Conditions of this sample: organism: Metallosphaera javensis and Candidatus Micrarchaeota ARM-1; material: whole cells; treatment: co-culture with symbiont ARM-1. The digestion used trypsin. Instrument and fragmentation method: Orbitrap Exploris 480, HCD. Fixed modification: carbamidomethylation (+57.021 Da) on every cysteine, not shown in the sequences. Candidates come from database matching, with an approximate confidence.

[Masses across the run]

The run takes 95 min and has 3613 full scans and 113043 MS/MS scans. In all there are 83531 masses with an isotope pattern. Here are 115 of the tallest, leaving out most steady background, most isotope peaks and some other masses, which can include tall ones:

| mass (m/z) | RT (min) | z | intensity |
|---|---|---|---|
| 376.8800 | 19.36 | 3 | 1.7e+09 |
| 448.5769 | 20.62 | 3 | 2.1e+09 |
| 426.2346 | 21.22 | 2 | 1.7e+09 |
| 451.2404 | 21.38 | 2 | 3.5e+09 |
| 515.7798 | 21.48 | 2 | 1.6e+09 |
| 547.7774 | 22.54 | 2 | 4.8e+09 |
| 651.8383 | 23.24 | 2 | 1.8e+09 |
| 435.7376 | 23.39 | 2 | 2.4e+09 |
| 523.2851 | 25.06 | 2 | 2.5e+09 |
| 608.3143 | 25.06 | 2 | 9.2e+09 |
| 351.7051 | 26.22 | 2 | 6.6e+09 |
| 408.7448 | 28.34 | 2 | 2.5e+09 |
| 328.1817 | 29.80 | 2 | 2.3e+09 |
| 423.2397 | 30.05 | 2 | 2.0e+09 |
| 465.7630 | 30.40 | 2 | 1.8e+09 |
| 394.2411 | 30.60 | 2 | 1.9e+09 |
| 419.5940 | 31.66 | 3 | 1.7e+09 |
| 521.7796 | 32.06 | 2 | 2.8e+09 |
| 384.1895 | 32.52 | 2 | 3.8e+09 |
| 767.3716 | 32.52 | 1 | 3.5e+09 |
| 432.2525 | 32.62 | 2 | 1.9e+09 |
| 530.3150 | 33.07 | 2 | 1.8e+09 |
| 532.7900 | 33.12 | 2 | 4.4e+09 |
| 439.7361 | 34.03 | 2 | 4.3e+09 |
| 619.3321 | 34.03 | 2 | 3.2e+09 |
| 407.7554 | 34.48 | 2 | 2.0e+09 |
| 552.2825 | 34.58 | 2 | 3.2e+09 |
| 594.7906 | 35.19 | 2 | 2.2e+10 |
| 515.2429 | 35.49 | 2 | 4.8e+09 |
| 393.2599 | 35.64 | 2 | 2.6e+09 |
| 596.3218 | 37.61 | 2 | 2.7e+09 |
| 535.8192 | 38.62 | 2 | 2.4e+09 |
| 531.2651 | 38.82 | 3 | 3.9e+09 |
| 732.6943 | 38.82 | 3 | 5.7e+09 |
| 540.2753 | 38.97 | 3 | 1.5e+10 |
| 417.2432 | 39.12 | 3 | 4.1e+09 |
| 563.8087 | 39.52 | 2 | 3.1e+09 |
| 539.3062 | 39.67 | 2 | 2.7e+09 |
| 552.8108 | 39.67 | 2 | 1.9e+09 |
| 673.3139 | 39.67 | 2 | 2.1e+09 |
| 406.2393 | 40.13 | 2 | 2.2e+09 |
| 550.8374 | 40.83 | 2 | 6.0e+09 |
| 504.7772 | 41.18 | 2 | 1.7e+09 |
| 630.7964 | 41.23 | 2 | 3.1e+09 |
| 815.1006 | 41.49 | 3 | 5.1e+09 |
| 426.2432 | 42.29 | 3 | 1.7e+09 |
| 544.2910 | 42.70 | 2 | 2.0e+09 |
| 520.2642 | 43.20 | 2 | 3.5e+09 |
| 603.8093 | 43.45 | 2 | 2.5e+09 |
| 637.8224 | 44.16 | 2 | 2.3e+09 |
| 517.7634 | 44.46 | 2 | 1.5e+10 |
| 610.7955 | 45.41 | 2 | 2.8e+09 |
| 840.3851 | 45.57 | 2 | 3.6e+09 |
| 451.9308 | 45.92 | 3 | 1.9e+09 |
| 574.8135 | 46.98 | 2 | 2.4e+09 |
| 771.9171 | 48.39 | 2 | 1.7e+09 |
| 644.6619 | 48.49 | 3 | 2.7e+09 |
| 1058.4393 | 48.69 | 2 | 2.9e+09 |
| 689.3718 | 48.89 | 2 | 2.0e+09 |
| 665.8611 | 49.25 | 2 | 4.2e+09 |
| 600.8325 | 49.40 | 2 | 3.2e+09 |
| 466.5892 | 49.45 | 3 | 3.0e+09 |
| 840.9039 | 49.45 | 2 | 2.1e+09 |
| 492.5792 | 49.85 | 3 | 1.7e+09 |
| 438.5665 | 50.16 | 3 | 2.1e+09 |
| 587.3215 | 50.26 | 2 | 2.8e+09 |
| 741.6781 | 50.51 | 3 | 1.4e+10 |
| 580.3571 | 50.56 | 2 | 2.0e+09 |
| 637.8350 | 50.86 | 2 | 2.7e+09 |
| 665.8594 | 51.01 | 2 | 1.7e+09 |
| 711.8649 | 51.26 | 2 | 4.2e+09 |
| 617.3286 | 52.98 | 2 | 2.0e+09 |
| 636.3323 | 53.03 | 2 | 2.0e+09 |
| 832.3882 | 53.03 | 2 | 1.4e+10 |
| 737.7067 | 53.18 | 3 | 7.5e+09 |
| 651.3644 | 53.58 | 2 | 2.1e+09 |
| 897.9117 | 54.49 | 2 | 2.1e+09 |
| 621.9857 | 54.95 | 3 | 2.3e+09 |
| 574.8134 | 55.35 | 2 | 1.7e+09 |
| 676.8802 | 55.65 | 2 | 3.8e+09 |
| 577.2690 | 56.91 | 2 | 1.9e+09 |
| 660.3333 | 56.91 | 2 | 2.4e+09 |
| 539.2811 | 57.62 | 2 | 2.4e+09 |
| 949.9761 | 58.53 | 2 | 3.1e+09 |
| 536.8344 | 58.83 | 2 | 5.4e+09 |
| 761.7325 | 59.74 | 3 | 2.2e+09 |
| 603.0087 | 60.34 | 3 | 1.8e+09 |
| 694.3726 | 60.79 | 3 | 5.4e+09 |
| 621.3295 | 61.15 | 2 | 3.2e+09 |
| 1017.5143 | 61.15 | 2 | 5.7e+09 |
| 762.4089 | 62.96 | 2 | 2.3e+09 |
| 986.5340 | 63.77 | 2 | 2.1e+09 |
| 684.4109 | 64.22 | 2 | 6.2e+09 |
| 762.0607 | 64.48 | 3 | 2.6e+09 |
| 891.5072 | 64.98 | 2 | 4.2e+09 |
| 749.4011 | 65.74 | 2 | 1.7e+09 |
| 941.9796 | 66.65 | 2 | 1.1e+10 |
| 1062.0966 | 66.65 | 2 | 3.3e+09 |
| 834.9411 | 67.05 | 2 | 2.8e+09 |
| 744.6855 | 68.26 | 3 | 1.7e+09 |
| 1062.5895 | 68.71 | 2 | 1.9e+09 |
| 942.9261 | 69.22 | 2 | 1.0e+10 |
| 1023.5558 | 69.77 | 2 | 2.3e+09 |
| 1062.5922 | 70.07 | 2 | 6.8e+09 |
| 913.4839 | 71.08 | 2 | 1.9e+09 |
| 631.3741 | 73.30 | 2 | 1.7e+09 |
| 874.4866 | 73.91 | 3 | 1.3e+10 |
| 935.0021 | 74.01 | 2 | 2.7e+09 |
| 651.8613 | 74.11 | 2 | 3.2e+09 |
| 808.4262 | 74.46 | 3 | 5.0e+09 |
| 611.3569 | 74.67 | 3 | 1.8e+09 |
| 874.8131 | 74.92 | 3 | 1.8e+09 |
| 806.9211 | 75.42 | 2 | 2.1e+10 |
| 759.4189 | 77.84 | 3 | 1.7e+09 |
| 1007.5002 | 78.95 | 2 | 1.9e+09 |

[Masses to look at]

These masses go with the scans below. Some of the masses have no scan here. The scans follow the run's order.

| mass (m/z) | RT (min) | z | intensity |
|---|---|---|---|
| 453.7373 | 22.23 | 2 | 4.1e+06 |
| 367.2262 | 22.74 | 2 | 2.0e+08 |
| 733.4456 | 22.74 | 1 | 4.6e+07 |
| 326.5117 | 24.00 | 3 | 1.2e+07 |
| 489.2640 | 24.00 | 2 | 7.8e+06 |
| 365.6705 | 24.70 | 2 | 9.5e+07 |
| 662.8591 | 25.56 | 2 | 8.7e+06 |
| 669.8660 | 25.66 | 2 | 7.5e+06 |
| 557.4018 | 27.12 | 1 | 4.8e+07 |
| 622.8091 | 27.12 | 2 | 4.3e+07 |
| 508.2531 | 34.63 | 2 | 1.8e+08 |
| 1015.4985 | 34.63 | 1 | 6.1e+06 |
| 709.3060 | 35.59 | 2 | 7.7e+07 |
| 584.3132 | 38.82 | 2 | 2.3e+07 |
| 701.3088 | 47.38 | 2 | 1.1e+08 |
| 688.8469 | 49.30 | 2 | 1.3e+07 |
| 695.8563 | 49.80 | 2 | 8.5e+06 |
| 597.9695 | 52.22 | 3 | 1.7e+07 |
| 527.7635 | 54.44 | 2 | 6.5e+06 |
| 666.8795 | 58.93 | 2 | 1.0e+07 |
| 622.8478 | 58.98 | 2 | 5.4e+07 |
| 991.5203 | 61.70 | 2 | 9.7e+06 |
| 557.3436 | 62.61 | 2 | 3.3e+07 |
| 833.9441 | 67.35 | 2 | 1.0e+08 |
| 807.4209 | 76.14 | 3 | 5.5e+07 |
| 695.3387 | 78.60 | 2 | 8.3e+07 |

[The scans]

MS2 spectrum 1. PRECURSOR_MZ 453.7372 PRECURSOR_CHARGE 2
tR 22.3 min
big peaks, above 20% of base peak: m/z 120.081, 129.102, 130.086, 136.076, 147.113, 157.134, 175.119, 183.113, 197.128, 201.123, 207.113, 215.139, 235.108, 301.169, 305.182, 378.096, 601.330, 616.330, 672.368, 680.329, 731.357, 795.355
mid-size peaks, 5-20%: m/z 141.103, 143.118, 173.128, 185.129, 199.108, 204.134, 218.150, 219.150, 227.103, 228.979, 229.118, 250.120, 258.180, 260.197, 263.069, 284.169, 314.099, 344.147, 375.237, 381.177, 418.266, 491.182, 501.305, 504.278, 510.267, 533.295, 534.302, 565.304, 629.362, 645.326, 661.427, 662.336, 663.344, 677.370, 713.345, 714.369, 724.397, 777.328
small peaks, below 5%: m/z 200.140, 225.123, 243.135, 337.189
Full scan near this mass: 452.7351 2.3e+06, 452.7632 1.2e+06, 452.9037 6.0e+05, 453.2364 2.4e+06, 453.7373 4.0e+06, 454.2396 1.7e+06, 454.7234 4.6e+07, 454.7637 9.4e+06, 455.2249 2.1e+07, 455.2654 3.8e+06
Annotation:
- 175.119: y1
- 375.237: y3
- 504.278: y4
- 601.330: y5
- 301.169: y5^2
- 672.368: y6
- 235.108: b2
- 207.113: a2
- 136.076: imm. Y
Candidate: AYAPETVR (very likely, 85%)

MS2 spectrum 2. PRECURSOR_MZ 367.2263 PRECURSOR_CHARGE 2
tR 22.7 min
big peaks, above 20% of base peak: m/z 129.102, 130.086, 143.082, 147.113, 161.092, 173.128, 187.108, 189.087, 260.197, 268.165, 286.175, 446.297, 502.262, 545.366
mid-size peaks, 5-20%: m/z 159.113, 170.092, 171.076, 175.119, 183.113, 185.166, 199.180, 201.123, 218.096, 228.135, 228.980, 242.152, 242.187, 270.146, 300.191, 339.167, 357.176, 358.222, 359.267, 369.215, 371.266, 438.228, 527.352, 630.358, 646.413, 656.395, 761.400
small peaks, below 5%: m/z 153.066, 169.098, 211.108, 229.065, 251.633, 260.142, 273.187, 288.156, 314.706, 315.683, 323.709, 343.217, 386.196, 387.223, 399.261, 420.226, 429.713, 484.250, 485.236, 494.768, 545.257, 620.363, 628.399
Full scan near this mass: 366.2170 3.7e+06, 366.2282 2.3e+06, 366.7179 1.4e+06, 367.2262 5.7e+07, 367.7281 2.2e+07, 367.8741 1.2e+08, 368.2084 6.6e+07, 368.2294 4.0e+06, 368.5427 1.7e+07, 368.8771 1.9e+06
Annotation:
- 147.113: y1
- 260.197: y2
- 359.267: y3
- 446.297: y4
- 545.366: y5
- 273.187: y5^2
- 646.413: y6
- 323.709: y6^2
- 189.087: b2
- 288.156: b3
- 129.102: y1-H2O
- 130.086: y1-NH3
- 242.187: y2-H2O
- 527.352: y5-H2O
- 628.399: y6-H2O
- 314.706: y6-H2O^2
- 171.076: b2-H2O
- 270.146: b3-H2O
- 357.176: b4-H2O
- 161.092: a2
- 358.222: parent-H2O^2
- 159.113: int. VS-CO
- 169.098: int. VS-H2O
- 173.128: int. TV-CO
- 183.113: int. TV-H2O
- 187.108: int. VS
- 201.123: int. TV
- 268.165: int. VSV-H2O
- 286.175: int. VSV
- 300.191: int. SVI
- 387.223: int. TVSV
- 399.261: int. VSVI
Candidate: STVSVIK (near certain, 99%)

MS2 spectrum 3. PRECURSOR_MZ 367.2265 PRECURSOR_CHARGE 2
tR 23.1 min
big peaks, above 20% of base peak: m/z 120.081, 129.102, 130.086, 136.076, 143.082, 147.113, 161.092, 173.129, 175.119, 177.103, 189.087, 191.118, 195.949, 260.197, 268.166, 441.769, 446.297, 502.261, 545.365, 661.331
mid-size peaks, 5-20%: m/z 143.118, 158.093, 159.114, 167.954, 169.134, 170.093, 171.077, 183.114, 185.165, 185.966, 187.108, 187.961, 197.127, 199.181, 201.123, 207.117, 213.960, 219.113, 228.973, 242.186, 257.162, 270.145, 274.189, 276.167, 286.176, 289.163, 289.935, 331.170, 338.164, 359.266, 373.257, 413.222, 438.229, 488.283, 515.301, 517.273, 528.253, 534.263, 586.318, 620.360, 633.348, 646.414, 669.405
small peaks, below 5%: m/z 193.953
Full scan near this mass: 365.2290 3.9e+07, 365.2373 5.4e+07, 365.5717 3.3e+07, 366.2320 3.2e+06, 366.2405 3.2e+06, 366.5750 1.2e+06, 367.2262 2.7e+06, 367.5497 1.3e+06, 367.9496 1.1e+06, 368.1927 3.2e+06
Same precursor as scan 2 and at about the same time. Shared peaks include scan 2's b2, y1, y2, y3, y4, y5 and y6.
Annotation:
- 147.113: y1
- 260.197: y2
- 359.266: y3
- 446.297: y4
- 545.365: y5
- 646.414: y6
- 189.087: b2
- 129.102: y1-H2O
- 130.086: y1-NH3
- 242.186: y2-H2O
- 171.077: b2-H2O
- 270.145: b3-H2O
- 161.092: a2
- 268.166: int. VSV-H2O
- 286.176: int. VSV
Candidate: STVSVIK (near certain, 99%)

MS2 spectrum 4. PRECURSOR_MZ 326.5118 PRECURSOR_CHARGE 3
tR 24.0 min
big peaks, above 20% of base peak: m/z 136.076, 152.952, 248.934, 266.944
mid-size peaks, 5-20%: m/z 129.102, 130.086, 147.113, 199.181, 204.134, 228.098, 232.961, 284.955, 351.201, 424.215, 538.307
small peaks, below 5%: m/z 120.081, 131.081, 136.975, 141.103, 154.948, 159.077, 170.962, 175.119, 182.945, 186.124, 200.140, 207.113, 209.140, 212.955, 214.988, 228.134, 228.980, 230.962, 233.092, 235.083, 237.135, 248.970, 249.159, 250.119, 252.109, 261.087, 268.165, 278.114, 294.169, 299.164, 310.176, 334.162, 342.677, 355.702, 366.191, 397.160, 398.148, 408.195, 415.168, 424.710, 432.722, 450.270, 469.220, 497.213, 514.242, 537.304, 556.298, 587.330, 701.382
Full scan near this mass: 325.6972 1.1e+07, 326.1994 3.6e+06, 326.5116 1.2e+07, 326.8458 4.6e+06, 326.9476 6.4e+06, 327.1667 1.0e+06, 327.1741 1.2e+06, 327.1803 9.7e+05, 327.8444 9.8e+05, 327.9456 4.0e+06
Annotation:
- 147.113: y1
- 204.134: y2
- 351.201: y3
- 450.270: y4
- 587.330: y5
- 294.169: y5^2
- 432.722: y7^2
- 129.102: y1-H2O
- 130.086: y1-NH3
- 186.124: y2-H2O
- 342.677: y6-NH3^2
- 249.159: a2
- 120.081: imm. F
- 136.076: imm. Y
Candidate: IYNHVFGK (near certain, 99%)

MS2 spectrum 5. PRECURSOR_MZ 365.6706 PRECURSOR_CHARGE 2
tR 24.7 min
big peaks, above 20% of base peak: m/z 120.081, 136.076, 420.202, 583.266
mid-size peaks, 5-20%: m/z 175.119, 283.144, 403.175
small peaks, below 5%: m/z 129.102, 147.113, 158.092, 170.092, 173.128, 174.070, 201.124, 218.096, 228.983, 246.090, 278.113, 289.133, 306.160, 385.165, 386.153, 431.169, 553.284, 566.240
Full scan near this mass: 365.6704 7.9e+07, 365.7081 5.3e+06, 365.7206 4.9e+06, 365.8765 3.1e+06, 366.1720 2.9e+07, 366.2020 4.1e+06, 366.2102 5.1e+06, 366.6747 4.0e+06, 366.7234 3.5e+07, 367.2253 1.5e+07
Annotation: nothing assigned
Candidate: none found

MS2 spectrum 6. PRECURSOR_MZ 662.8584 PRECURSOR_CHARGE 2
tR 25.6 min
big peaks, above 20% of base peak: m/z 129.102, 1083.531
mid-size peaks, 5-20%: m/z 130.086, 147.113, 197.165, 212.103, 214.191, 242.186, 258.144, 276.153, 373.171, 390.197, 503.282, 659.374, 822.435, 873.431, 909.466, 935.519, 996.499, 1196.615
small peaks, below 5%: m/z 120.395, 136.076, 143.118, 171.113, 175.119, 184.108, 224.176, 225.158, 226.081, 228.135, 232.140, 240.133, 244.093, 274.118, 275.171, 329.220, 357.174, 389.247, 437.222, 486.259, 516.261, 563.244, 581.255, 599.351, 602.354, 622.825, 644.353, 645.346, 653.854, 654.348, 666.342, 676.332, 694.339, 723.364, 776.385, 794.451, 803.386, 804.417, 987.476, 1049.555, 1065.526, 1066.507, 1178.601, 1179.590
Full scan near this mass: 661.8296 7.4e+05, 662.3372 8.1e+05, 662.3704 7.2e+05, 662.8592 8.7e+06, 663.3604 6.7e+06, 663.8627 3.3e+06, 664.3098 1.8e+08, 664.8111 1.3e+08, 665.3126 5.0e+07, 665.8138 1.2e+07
Annotation:
- 147.113: y1
- 276.153: y2
- 390.197: y3
- 602.354: y5
- 659.374: y6
- 909.466: y8
- 996.499: y9
- 1083.531: y10
- 1196.615: y11
- 242.186: b2
- 329.220: b3
- 503.282: b5
- 666.342: b6
- 723.364: b7
- 822.435: b8
- 935.519: b9
- 1049.555: b10
- 1178.601: b11
- 129.102: y1-H2O
- 130.086: y1-NH3
- 258.144: y2-H2O
- 373.171: y3-NH3
- 1065.526: y10-H2O
- 1066.507: y10-NH3
- 1179.590: y11-NH3
- 224.176: b2-H2O
- 225.158: b2-NH3
- 486.259: b5-NH3
- 804.417: b8-H2O
- 214.191: a2
- 653.854: parent-H2O^2
- 654.348: parent-NH3^2
- 226.081: int. NE-H2O
- 228.135: int. LN
- 244.093: int. NE
- 357.174: int. LNE
- 136.076: imm. Y
Candidate: KISSSYGVLNEK (near certain, 99%)

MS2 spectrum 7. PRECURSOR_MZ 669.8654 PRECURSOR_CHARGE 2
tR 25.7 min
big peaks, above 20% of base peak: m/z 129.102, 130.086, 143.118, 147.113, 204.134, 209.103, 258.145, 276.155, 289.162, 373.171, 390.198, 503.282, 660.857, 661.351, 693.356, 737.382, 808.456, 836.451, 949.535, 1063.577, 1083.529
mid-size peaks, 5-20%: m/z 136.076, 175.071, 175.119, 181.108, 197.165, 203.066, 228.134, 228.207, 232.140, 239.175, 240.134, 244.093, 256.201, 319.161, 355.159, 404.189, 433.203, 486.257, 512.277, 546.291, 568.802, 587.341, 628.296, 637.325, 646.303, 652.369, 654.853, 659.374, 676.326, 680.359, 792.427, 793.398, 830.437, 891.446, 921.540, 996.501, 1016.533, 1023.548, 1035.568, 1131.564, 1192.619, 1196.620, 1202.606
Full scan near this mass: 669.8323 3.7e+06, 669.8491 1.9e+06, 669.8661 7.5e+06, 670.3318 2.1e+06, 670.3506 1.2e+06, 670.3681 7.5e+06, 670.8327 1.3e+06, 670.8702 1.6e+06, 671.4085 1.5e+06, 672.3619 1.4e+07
Against scan 6, the neutral mass is about 14.01 Da heavier. Shared peaks include scan 6's y1, y2, y3, y6, y9, y10 and y11. Shifted by that mass: that scan's b2 to 256.201, b6 to 680.359, b7 to 737.382, b8 to 836.451, b9 to 949.535.
Annotation:
- 147.113: y1
- 276.155: y2
- 390.198: y3
- 503.282: y4
- 659.374: y6
- 996.501: y9
- 1083.529: y10
- 1196.620: y11
- 256.201: b2
- 680.359: b6
- 737.382: b7
- 836.451: b8
- 949.535: b9
- 1063.577: b10
- 1192.619: b11
- 129.102: y1-H2O
- 130.086: y1-NH3
- 258.145: y2-H2O
- 373.171: y3-NH3
- 486.257: y4-NH3
- 239.175: b2-NH3
- 228.207: a2
- 652.369: a6
- 808.456: a8
- 921.540: a9
- 660.857: parent-H2O^2
- 661.351: parent-NH3^2
- 175.071: int. SS
- 228.134: int. LN
- 244.093: int. NE
- 136.076: imm. Y
Candidate: K(+14.02)ISSSYGVLNEK (very likely, 90%)

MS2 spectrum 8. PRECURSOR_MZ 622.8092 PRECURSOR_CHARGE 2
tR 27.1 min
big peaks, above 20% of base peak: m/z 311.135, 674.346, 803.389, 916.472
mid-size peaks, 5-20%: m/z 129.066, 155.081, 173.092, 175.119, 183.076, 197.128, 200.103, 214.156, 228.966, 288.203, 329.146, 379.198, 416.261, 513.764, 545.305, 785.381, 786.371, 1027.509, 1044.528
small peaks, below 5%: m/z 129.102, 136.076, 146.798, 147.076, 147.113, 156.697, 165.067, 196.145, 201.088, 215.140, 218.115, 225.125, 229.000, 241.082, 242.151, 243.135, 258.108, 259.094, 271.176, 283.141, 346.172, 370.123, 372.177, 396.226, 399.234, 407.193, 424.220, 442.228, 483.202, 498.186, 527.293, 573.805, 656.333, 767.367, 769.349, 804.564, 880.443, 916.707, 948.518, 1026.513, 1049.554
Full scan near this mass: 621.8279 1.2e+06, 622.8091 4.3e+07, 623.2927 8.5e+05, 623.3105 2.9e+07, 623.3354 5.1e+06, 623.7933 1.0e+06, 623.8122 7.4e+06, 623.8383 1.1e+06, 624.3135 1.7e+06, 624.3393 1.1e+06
Annotation:
- 175.119: y1
- 288.203: y2
- 416.261: y3
- 545.305: y4
- 674.346: y5
- 803.389: y6
- 916.472: y7
- 1044.528: y8
- 201.088: b2
- 329.146: b3
- 442.228: b4
- 271.176: y2-NH3
- 399.234: y3-NH3
- 527.293: y4-H2O
- 656.333: y5-H2O
- 785.381: y6-H2O
- 786.371: y6-NH3
- 1026.513: y8-H2O
- 1027.509: y8-NH3
- 513.764: y8-H2O^2
- 183.076: b2-H2O
- 311.135: b3-H2O
- 424.220: b4-H2O
- 173.092: a2
- 200.103: int. AQ
- 214.156: int. QI-CO
- 215.140: int. IE-CO
- 225.125: int. IE-H2O
- 241.082: int. EE-H2O
- 242.151: int. QI
- 243.135: int. IE
- 258.108: int. EQ
- 259.094: int. EE
- 372.177: int. IEE
Candidate: EAQIEEEQIR (near certain, 99%)

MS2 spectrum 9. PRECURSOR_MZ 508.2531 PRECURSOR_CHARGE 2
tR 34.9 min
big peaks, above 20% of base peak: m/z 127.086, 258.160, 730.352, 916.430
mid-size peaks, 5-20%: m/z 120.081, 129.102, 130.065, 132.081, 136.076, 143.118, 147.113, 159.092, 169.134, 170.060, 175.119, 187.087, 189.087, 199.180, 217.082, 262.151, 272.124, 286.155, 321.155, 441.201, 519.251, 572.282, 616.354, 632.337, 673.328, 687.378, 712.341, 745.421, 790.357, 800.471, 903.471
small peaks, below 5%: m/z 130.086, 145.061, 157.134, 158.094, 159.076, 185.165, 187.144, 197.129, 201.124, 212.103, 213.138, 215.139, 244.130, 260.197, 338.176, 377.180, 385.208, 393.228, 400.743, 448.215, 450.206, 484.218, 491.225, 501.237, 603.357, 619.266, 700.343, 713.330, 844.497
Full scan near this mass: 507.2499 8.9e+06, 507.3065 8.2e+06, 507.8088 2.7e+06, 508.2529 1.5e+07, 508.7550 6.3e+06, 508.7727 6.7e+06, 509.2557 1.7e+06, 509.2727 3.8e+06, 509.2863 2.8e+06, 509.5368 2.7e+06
Annotation:
- 175.119: y1
- 572.282: y4
- 673.328: y5
- 730.352: y6
- 916.430: y7
- 286.155: b2
- 158.094: y1-NH3
- 321.155: y2-NH3
- 484.218: y3-NH3
- 712.341: y6-H2O
- 713.330: y6-NH3
- 450.206: y7-NH3^2
- 258.160: a2
- 159.076: int. GT
- 136.076: imm. Y
- 159.092: imm. W
Candidate: VWGTAYYR (near certain, 99%)

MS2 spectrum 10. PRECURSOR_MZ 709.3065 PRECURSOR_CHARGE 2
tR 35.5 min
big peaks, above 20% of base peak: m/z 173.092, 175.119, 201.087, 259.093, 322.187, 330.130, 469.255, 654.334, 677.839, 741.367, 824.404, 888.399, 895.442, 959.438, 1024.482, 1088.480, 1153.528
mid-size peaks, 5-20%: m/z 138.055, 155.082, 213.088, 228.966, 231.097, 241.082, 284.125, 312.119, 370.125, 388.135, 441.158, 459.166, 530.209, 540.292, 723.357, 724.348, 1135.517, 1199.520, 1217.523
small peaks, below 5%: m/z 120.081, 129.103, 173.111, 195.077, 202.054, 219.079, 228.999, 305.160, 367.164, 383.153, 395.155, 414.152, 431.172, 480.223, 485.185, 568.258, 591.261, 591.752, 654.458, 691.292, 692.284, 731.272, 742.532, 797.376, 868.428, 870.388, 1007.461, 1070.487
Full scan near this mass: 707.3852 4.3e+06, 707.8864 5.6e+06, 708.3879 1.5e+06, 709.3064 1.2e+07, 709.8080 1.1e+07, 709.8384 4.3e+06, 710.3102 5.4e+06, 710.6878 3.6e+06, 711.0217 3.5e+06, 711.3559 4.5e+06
Annotation:
- 175.119: y1
- 322.187: y2
- 469.255: y3
- 540.292: y4
- 654.334: y5
- 741.367: y6
- 888.399: y7
- 959.438: y8
- 480.223: y8^2
- 1088.480: y9
- 1217.523: y10
- 201.087: b2
- 330.130: b3
- 459.166: b4
- 530.209: b5
- 305.160: y2-NH3
- 723.357: y6-H2O
- 824.404: y7-CH4SO
- 870.388: y7-H2O
- 895.442: y8-CH4SO
- 1024.482: y9-CH4SO
- 1153.528: y10-CH4SO
- 1199.520: y10-H2O
- 312.119: b3-H2O
- 441.158: b4-H2O
- 173.092: a2
- 219.079: int. AM(+15.99)
- 231.097: int. EE-CO
- 241.082: int. EE-H2O
- 259.093: int. EE
- 370.125: int. EEE-H2O
- 388.135: int. EEE
- 120.081: imm. F
Candidate: AEEEAM(+15.99)SNAFFR (near certain, 99%)

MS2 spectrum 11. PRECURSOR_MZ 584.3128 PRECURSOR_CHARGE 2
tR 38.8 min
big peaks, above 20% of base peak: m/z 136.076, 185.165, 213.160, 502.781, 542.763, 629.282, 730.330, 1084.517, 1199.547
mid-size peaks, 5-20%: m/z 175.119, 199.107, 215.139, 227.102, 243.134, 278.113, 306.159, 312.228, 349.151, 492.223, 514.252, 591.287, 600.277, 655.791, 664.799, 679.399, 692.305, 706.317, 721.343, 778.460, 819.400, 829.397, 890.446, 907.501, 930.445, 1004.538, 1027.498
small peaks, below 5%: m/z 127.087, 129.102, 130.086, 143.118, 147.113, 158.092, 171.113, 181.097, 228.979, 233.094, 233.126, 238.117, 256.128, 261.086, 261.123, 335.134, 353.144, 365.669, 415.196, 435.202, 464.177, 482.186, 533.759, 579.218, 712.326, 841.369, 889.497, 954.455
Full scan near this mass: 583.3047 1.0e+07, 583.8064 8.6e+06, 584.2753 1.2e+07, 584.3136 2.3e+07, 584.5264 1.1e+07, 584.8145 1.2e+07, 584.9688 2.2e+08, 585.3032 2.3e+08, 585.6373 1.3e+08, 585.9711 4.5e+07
Annotation:
- 147.113: y1
- 778.460: y6
- 907.501: y7
- 502.781: y8^2
- 261.123: b2
- 129.102: y1-H2O
- 130.086: y1-NH3
- 889.497: y7-H2O
- 233.126: a2
- 136.076: imm. Y
Candidate: YPEVFK(+14.02)GWK (long shot, 35%)

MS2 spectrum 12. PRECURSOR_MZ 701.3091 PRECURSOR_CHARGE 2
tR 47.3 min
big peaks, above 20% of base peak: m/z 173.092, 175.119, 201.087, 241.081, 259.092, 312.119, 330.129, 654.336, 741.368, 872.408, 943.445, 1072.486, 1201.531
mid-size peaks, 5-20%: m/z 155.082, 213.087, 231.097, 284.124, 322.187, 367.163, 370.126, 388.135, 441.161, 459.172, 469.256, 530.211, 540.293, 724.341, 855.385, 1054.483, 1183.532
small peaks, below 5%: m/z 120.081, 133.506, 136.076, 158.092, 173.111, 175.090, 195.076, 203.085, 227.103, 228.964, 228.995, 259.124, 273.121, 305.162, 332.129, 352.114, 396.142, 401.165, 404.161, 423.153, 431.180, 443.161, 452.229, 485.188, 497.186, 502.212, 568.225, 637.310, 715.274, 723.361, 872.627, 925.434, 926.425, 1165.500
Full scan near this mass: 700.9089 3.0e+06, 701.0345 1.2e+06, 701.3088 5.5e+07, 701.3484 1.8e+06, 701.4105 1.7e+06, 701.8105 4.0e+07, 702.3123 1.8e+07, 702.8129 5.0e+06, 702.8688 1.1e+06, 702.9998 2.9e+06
Against scan 10, the neutral mass is about 15.99 Da lighter. The peaks in common include scan 10's b4, b5, y1, y2, y3, y4, y5 and y6. Shifted by that mass: that scan's y7 to 872.408, y8 to 943.445, y9 to 1072.486, y10 to 1201.531.
Annotation:
- 175.119: y1
- 322.187: y2
- 469.256: y3
- 540.293: y4
- 654.336: y5
- 741.368: y6
- 872.408: y7
- 943.445: y8
- 1072.486: y9
- 1201.531: y10
- 201.087: b2
- 330.129: b3
- 459.172: b4
- 530.211: b5
- 158.092: y1-NH3
- 305.162: y2-NH3
- 452.229: y3-NH3
- 637.310: y5-NH3
- 723.361: y6-H2O
- 724.341: y6-NH3
- 855.385: y7-NH3
- 925.434: y8-H2O
- 926.425: y8-NH3
- 1054.483: y9-H2O
- 312.119: b3-H2O
- 441.161: b4-H2O
- 173.092: a2
- 431.180: a4
- 502.212: a5
- 175.090: int. AM-CO
- 203.085: int. AM
- 231.097: int. EE-CO
- 241.081: int. EE-H2O
- 259.092: int. EE
- 273.121: int. SNA
- 332.129: int. EAM
- 370.126: int. EEE-H2O
- 388.135: int. EEE
- 404.161: int. AMSN
- 120.081: imm. F
Candidate: AEEEAMSNAFFR (near certain, 99%)

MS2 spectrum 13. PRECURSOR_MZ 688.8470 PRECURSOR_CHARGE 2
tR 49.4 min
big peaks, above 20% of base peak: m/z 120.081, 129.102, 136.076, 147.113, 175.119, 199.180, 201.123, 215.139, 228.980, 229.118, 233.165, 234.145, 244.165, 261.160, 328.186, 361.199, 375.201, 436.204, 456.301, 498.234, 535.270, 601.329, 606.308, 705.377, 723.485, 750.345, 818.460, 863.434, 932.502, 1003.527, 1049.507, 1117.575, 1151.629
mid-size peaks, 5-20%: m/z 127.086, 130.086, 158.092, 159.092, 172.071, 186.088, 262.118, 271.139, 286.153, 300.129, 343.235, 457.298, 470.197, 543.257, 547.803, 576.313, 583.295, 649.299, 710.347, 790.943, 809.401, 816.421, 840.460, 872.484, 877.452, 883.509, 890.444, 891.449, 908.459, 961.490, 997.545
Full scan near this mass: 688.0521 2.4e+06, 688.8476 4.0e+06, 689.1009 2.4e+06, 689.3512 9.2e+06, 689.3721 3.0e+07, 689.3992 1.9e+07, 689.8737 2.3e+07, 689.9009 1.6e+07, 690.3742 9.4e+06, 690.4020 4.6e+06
Annotation:
- 147.113: y1
- 649.299: y6
- 750.345: y7
- 863.434: y8
- 1049.507: y9
- 229.118: b2
- 328.186: b3
- 129.102: y1-H2O
- 130.086: y1-NH3
- 201.123: a2
- 159.092: imm. W
Candidate: VEVWITGACDVK (near certain, 99%)

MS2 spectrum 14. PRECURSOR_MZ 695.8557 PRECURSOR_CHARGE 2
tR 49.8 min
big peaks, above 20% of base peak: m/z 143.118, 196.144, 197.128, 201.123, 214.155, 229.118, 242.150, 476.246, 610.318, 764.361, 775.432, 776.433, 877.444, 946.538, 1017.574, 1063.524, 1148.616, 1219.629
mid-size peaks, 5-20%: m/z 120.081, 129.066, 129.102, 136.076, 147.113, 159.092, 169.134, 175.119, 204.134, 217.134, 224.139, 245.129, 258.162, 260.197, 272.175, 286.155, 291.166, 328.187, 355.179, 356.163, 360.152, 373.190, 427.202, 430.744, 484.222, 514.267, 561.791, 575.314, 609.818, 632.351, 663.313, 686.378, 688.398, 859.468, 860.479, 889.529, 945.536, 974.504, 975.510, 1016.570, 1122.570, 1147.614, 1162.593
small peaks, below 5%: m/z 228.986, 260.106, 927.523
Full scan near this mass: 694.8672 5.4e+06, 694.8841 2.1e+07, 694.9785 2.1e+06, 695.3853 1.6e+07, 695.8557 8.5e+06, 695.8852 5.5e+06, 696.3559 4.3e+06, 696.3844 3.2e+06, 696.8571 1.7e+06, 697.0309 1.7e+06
Annotation: nothing assigned
Candidate: no confident match

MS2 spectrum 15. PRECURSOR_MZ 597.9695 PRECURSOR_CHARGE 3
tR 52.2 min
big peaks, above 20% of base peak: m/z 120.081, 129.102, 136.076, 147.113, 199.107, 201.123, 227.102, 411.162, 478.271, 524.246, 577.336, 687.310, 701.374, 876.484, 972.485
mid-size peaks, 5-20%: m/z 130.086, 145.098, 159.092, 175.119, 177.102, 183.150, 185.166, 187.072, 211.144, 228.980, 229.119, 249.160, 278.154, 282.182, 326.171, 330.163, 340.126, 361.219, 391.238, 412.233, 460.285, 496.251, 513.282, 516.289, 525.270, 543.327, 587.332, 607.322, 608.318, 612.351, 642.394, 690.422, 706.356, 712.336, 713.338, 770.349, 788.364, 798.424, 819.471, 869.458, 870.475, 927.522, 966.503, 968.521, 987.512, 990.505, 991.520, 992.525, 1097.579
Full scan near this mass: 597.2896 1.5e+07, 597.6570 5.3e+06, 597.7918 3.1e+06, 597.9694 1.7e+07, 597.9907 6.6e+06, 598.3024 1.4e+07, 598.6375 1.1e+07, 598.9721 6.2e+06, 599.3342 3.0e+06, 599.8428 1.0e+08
Annotation:
- 147.113: y1
- 278.154: y2
- 391.238: y3
- 478.271: y4
- 577.336: y5
- 690.422: y6
- 819.471: y7
- 876.484: y8
- 340.126: b3
- 411.162: b4
- 524.246: b5
- 687.310: b6
- 788.364: b7
- 129.102: y1-H2O
- 130.086: y1-NH3
- 987.512: y9-NH3
- 770.349: b7-H2O
- 496.251: a5
- 136.076: imm. Y
Candidate: SDHALYTQGELVSLMK (near certain, 99%)
Likely co-fragmented peptide: RVPYANVGDLVM(+15.99)VSVR/3 at m/z 597.66, with y1 175.119, y3 361.219, y4 460.285, b5 587.332, y5 607.322, b6 701.374, b9 972.485, y9 991.520

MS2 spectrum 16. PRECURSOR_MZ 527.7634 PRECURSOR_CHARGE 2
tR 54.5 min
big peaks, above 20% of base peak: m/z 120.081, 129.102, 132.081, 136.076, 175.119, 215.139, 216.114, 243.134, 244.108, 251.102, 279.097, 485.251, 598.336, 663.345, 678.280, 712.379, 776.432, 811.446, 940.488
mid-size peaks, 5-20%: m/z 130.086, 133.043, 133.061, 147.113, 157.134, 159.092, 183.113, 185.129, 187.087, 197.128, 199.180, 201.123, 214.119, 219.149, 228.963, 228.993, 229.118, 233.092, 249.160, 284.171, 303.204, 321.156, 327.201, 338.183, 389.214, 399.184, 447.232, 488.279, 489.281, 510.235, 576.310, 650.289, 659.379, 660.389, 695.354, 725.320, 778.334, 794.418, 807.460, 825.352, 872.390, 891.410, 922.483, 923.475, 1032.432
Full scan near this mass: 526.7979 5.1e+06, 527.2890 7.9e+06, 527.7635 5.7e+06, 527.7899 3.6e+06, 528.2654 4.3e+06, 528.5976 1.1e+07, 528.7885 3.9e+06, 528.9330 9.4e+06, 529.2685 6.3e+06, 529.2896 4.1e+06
Annotation:
- 147.113: y1
- 303.204: y3
- 489.281: y4
- 576.310: y5
- 663.345: y6
- 776.432: y7
- 279.097: b2
- 129.102: y1-H2O
- 130.086: y1-NH3
- 251.102: a2
- 136.076: imm. Y
- 159.092: imm. W
Candidate: DYLSSWGVK (near certain, 99%)

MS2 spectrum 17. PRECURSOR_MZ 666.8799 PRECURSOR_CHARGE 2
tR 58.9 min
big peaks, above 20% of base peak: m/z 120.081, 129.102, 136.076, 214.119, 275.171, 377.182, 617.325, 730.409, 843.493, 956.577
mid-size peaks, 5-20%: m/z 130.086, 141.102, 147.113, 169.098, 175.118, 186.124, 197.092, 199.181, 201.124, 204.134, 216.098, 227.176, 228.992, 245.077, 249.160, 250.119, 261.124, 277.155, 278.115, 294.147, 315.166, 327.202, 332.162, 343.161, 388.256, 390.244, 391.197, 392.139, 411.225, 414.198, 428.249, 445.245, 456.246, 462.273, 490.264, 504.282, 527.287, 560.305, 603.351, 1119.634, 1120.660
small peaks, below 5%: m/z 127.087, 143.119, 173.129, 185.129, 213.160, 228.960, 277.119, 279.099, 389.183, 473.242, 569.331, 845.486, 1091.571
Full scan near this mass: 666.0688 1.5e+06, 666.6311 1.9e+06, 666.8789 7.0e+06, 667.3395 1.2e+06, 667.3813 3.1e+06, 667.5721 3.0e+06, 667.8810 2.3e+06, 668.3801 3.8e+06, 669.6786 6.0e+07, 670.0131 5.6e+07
Annotation:
- 147.113: y1
- 204.134: y2
- 275.171: y3
- 388.256: y4
- 560.305: y6
- 617.325: y7
- 730.409: y8
- 843.493: y9
- 956.577: y10
- 1119.634: y11
- 214.119: b2
- 377.182: b3
- 490.264: b4
- 603.351: b5
- 129.102: y1-H2O
- 130.086: y1-NH3
- 197.092: b2-NH3
- 473.242: b4-NH3
- 186.124: a2
- 462.273: a4
- 185.129: int. IA
- 199.181: int. LI-CO
- 227.176: int. LI
- 249.160: int. YL-CO
- 250.119: int. NY-CO
- 277.155: int. YL
- 278.115: int. NY
- 343.161: int. IGGD
- 391.197: int. NYL
- 504.282: int. NYLI
- 136.076: imm. Y
Candidate: VNYLIIGGDIAGK (near certain, 99%)

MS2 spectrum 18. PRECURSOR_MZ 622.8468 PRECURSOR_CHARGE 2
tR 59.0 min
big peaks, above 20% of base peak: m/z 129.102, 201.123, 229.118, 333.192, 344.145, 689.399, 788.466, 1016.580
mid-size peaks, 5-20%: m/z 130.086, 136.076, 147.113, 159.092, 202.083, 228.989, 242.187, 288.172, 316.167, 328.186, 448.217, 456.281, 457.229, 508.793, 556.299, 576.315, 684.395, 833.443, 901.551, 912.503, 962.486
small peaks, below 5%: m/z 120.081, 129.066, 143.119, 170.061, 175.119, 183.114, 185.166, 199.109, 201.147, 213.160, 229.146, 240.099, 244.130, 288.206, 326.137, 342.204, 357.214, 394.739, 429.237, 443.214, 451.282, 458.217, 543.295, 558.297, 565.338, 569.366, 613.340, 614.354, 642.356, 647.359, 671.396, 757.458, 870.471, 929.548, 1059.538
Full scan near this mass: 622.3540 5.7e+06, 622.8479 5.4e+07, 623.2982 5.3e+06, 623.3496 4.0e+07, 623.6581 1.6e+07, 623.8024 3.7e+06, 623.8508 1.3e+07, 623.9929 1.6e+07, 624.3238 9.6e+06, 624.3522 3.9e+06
Annotation:
- 147.113: y1
- 333.192: y2
- 448.217: y3
- 576.315: y4
- 689.399: y5
- 788.466: y6
- 394.739: y6^2
- 901.551: y7
- 451.282: y7^2
- 1016.580: y8
- 508.793: y8^2
- 565.338: y9^2
- 229.118: b2
- 344.145: b3
- 457.229: b4
- 556.299: b5
- 912.503: b8
- 129.102: y1-H2O
- 130.086: y1-NH3
- 316.167: y2-NH3
- 671.396: y5-H2O
- 326.137: b3-H2O
- 201.123: a2
- 429.237: a4
- 185.166: int. LV-CO
- 213.160: int. LV
- 242.187: int. LK
- 244.130: int. KD
- 328.186: int. DLV
- 342.204: int. LDL
- 357.214: int. LKD
- 456.281: int. VLKD
- 543.295: int. LKDW
- 159.092: imm. W
Candidate: DLDLVLKDWK (near certain, 99%)

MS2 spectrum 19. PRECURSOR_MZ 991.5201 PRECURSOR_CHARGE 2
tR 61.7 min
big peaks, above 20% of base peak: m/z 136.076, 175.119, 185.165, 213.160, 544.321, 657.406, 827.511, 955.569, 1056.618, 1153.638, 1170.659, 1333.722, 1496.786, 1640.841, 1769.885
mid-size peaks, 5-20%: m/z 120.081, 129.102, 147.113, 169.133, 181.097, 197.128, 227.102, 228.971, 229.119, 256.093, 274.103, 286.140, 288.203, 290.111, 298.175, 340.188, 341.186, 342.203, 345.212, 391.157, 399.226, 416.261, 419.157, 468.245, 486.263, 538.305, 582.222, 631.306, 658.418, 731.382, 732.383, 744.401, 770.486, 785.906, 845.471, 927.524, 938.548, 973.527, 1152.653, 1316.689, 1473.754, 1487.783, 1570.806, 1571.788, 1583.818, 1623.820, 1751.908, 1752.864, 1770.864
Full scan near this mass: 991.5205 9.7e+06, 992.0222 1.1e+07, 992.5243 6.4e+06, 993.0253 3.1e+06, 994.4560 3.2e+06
Annotation: nothing assigned
Candidate: unknown

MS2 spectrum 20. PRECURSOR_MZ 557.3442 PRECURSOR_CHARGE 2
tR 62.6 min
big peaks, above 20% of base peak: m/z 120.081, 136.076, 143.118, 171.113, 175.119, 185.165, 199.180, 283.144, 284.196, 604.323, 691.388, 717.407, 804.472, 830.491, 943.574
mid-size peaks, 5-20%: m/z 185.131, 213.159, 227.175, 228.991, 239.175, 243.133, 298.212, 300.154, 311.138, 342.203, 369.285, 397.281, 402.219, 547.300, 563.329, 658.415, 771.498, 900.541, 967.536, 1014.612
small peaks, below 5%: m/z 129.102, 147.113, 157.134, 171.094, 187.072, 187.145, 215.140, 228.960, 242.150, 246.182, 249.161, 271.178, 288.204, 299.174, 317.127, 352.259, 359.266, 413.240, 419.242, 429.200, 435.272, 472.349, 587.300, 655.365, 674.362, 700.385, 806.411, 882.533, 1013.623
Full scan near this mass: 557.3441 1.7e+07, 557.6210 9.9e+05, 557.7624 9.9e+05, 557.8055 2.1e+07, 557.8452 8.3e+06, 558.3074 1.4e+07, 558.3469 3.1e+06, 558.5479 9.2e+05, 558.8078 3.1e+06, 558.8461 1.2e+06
Annotation:
- 175.119: y1
- 288.204: y2
- 419.242: y3
- 547.300: y4
- 604.323: y5
- 717.407: y6
- 830.491: y7
- 943.574: y8
- 1014.612: y9
- 171.113: b2
- 284.196: b3
- 397.281: b4
- 271.178: y2-NH3
- 402.219: y3-NH3
- 587.300: y5-NH3
- 700.385: y6-NH3
- 143.118: a2
- 369.285: a4
- 199.180: int. LL-CO
- 227.175: int. LL
- 298.212: int. ALL
- 299.174: int. IGQ
- 317.127: int. GQM
Candidate: VALLIGQMLR (near certain, 99%)

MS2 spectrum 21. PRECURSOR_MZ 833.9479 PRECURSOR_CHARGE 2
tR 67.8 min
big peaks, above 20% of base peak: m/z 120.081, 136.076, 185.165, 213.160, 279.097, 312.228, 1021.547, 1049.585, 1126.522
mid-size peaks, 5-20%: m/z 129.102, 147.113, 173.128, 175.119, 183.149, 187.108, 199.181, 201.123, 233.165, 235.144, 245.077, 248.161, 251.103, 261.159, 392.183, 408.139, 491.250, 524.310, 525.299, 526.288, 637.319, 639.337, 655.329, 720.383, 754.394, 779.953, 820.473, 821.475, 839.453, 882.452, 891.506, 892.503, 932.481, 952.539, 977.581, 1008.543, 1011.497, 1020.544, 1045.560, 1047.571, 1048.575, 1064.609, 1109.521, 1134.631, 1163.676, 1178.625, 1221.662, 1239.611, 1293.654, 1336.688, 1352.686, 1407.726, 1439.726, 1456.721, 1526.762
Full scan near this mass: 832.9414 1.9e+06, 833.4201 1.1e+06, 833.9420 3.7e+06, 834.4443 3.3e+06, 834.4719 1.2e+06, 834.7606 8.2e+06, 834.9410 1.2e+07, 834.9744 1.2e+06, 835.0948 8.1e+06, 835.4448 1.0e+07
Annotation: nothing assigned
Candidate: unassigned
Several fragments fit a peptide of similar m/z: LVYDEPISIDYLTK/2 at m/z 834.94, with y1 147.113, b2 213.160, y2 248.161, b4 491.250, y4 524.310, y5 639.337, y7 839.453, y8 952.539, y9 1049.585, y10 1178.625, y11 1293.654, y12 1456.721

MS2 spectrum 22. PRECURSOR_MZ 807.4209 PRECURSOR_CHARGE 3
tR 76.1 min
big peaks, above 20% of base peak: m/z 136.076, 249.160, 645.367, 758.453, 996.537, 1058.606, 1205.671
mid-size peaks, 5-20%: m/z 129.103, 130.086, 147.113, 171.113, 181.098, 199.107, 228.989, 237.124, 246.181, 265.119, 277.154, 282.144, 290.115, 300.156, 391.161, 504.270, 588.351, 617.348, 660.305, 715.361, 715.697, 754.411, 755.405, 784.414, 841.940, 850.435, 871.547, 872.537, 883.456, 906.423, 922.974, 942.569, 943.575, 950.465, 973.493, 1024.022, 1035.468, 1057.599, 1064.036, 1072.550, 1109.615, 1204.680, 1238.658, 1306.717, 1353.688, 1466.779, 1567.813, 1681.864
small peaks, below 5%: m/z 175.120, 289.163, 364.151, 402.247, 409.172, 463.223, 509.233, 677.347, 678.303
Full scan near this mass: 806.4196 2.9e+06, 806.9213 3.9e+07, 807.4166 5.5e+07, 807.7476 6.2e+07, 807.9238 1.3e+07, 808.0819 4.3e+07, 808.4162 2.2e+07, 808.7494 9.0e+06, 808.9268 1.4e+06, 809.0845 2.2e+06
Annotation:
- 147.113: y1
- 246.181: y2
- 504.270: y4
- 617.348: y5
- 754.411: y6
- 883.456: y7
- 996.537: y8
- 1109.615: y9
- 1238.658: y10
- 1353.688: y11
- 677.347: y11^2
- 1466.779: y12
- 1567.813: y13
- 784.414: y13^2
- 1681.864: y14
- 922.974: y15^2
- 973.493: y16^2
- 1024.022: y17^2
- 1072.550: y18^2
- 715.361: y18^3
- 277.154: b2
- 129.103: y1-H2O
- 130.086: y1-NH3
- 1064.036: y18-NH3^2
- 950.465: b16-NH3^2
- 249.160: a2
- 171.113: int. PT-CO
- 181.098: int. PT-H2O
- 199.107: int. PT
- 237.124: int. TY-CO
- 265.119: int. TY
- 282.144: int. PTT-H2O
- 300.156: int. PTT
- 509.233: int. EHLE
- 136.076: imm. Y
- 715.697: y18^3 iso1
Candidate: YIPTTYNTLDEILEHLEEVK (very likely, 90%)

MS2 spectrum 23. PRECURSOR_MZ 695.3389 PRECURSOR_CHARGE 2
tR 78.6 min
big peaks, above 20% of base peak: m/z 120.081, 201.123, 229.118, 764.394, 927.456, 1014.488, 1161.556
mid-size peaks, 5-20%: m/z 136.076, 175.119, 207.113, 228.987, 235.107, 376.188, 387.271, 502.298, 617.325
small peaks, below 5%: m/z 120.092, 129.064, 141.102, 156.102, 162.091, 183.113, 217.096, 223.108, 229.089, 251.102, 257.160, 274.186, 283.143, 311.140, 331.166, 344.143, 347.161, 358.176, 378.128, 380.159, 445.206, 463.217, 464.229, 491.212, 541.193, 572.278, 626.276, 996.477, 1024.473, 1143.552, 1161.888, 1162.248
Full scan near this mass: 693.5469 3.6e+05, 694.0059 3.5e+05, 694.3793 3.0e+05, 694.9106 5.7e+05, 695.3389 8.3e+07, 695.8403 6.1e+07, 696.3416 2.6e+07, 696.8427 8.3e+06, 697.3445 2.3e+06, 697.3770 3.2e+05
Annotation:
- 175.119: y1
- 274.186: y2
- 387.271: y3
- 502.298: y4
- 617.325: y5
- 764.394: y6
- 927.456: y7
- 464.229: y7^2
- 1014.488: y8
- 1161.556: y9
- 229.118: b2
- 376.188: b3
- 463.217: b4
- 626.276: b5
- 257.160: y2-NH3
- 996.477: y8-H2O
- 1143.552: y9-H2O
- 572.278: y9-H2O^2
- 358.176: b3-H2O
- 445.206: b4-H2O
- 201.123: a2
- 207.113: int. FS-CO
- 217.096: int. FS-H2O
- 223.108: int. SY-CO
- 235.107: int. FS
- 251.102: int. SY
- 283.143: int. YF-CO
- 311.140: int. YF
- 344.143: int. DDL
- 378.128: int. FDD
- 491.212: int. FDDL
- 541.193: int. YFDD
- 120.081: imm. F
- 136.076: imm. Y
Candidate: DIFSYFDDLVR (near certain, 99%)

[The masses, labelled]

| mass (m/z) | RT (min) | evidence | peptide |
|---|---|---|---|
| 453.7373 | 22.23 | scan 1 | AYAPETVR |
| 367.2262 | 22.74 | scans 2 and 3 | STVSVIK |
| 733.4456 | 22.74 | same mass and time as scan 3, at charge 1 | STVSVIK |
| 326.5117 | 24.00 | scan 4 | IYNHVFGK |
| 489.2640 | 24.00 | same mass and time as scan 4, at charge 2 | IYNHVFGK |
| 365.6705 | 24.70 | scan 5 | no label |
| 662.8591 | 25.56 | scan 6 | KISSSYGVLNEK |
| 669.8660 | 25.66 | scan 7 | K(+14.02)ISSSYGVLNEK |
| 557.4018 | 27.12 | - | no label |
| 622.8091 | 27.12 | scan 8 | EAQIEEEQIR |
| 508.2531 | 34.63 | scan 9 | VWGTAYYR |
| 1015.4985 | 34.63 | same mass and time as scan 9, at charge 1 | VWGTAYYR |
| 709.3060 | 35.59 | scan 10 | AEEEAM(+15.99)SNAFFR |
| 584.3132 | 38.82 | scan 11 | YPEVFK(+14.02)GWK (only a guess) |
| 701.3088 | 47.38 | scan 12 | AEEEAMSNAFFR |
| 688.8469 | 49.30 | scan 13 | VEVWITGACDVK |
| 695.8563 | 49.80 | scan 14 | no label |
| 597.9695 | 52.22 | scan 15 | SDHALYTQGELVSLMK |
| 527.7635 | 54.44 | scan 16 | DYLSSWGVK |
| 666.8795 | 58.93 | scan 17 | VNYLIIGGDIAGK |
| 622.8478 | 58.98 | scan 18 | DLDLVLKDWK |
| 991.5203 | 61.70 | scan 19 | no label |
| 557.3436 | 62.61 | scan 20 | VALLIGQMLR |
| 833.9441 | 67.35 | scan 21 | no label |
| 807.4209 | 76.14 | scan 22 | YIPTTYNTLDEILEHLEEVK |
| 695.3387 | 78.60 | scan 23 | DIFSYFDDLVR |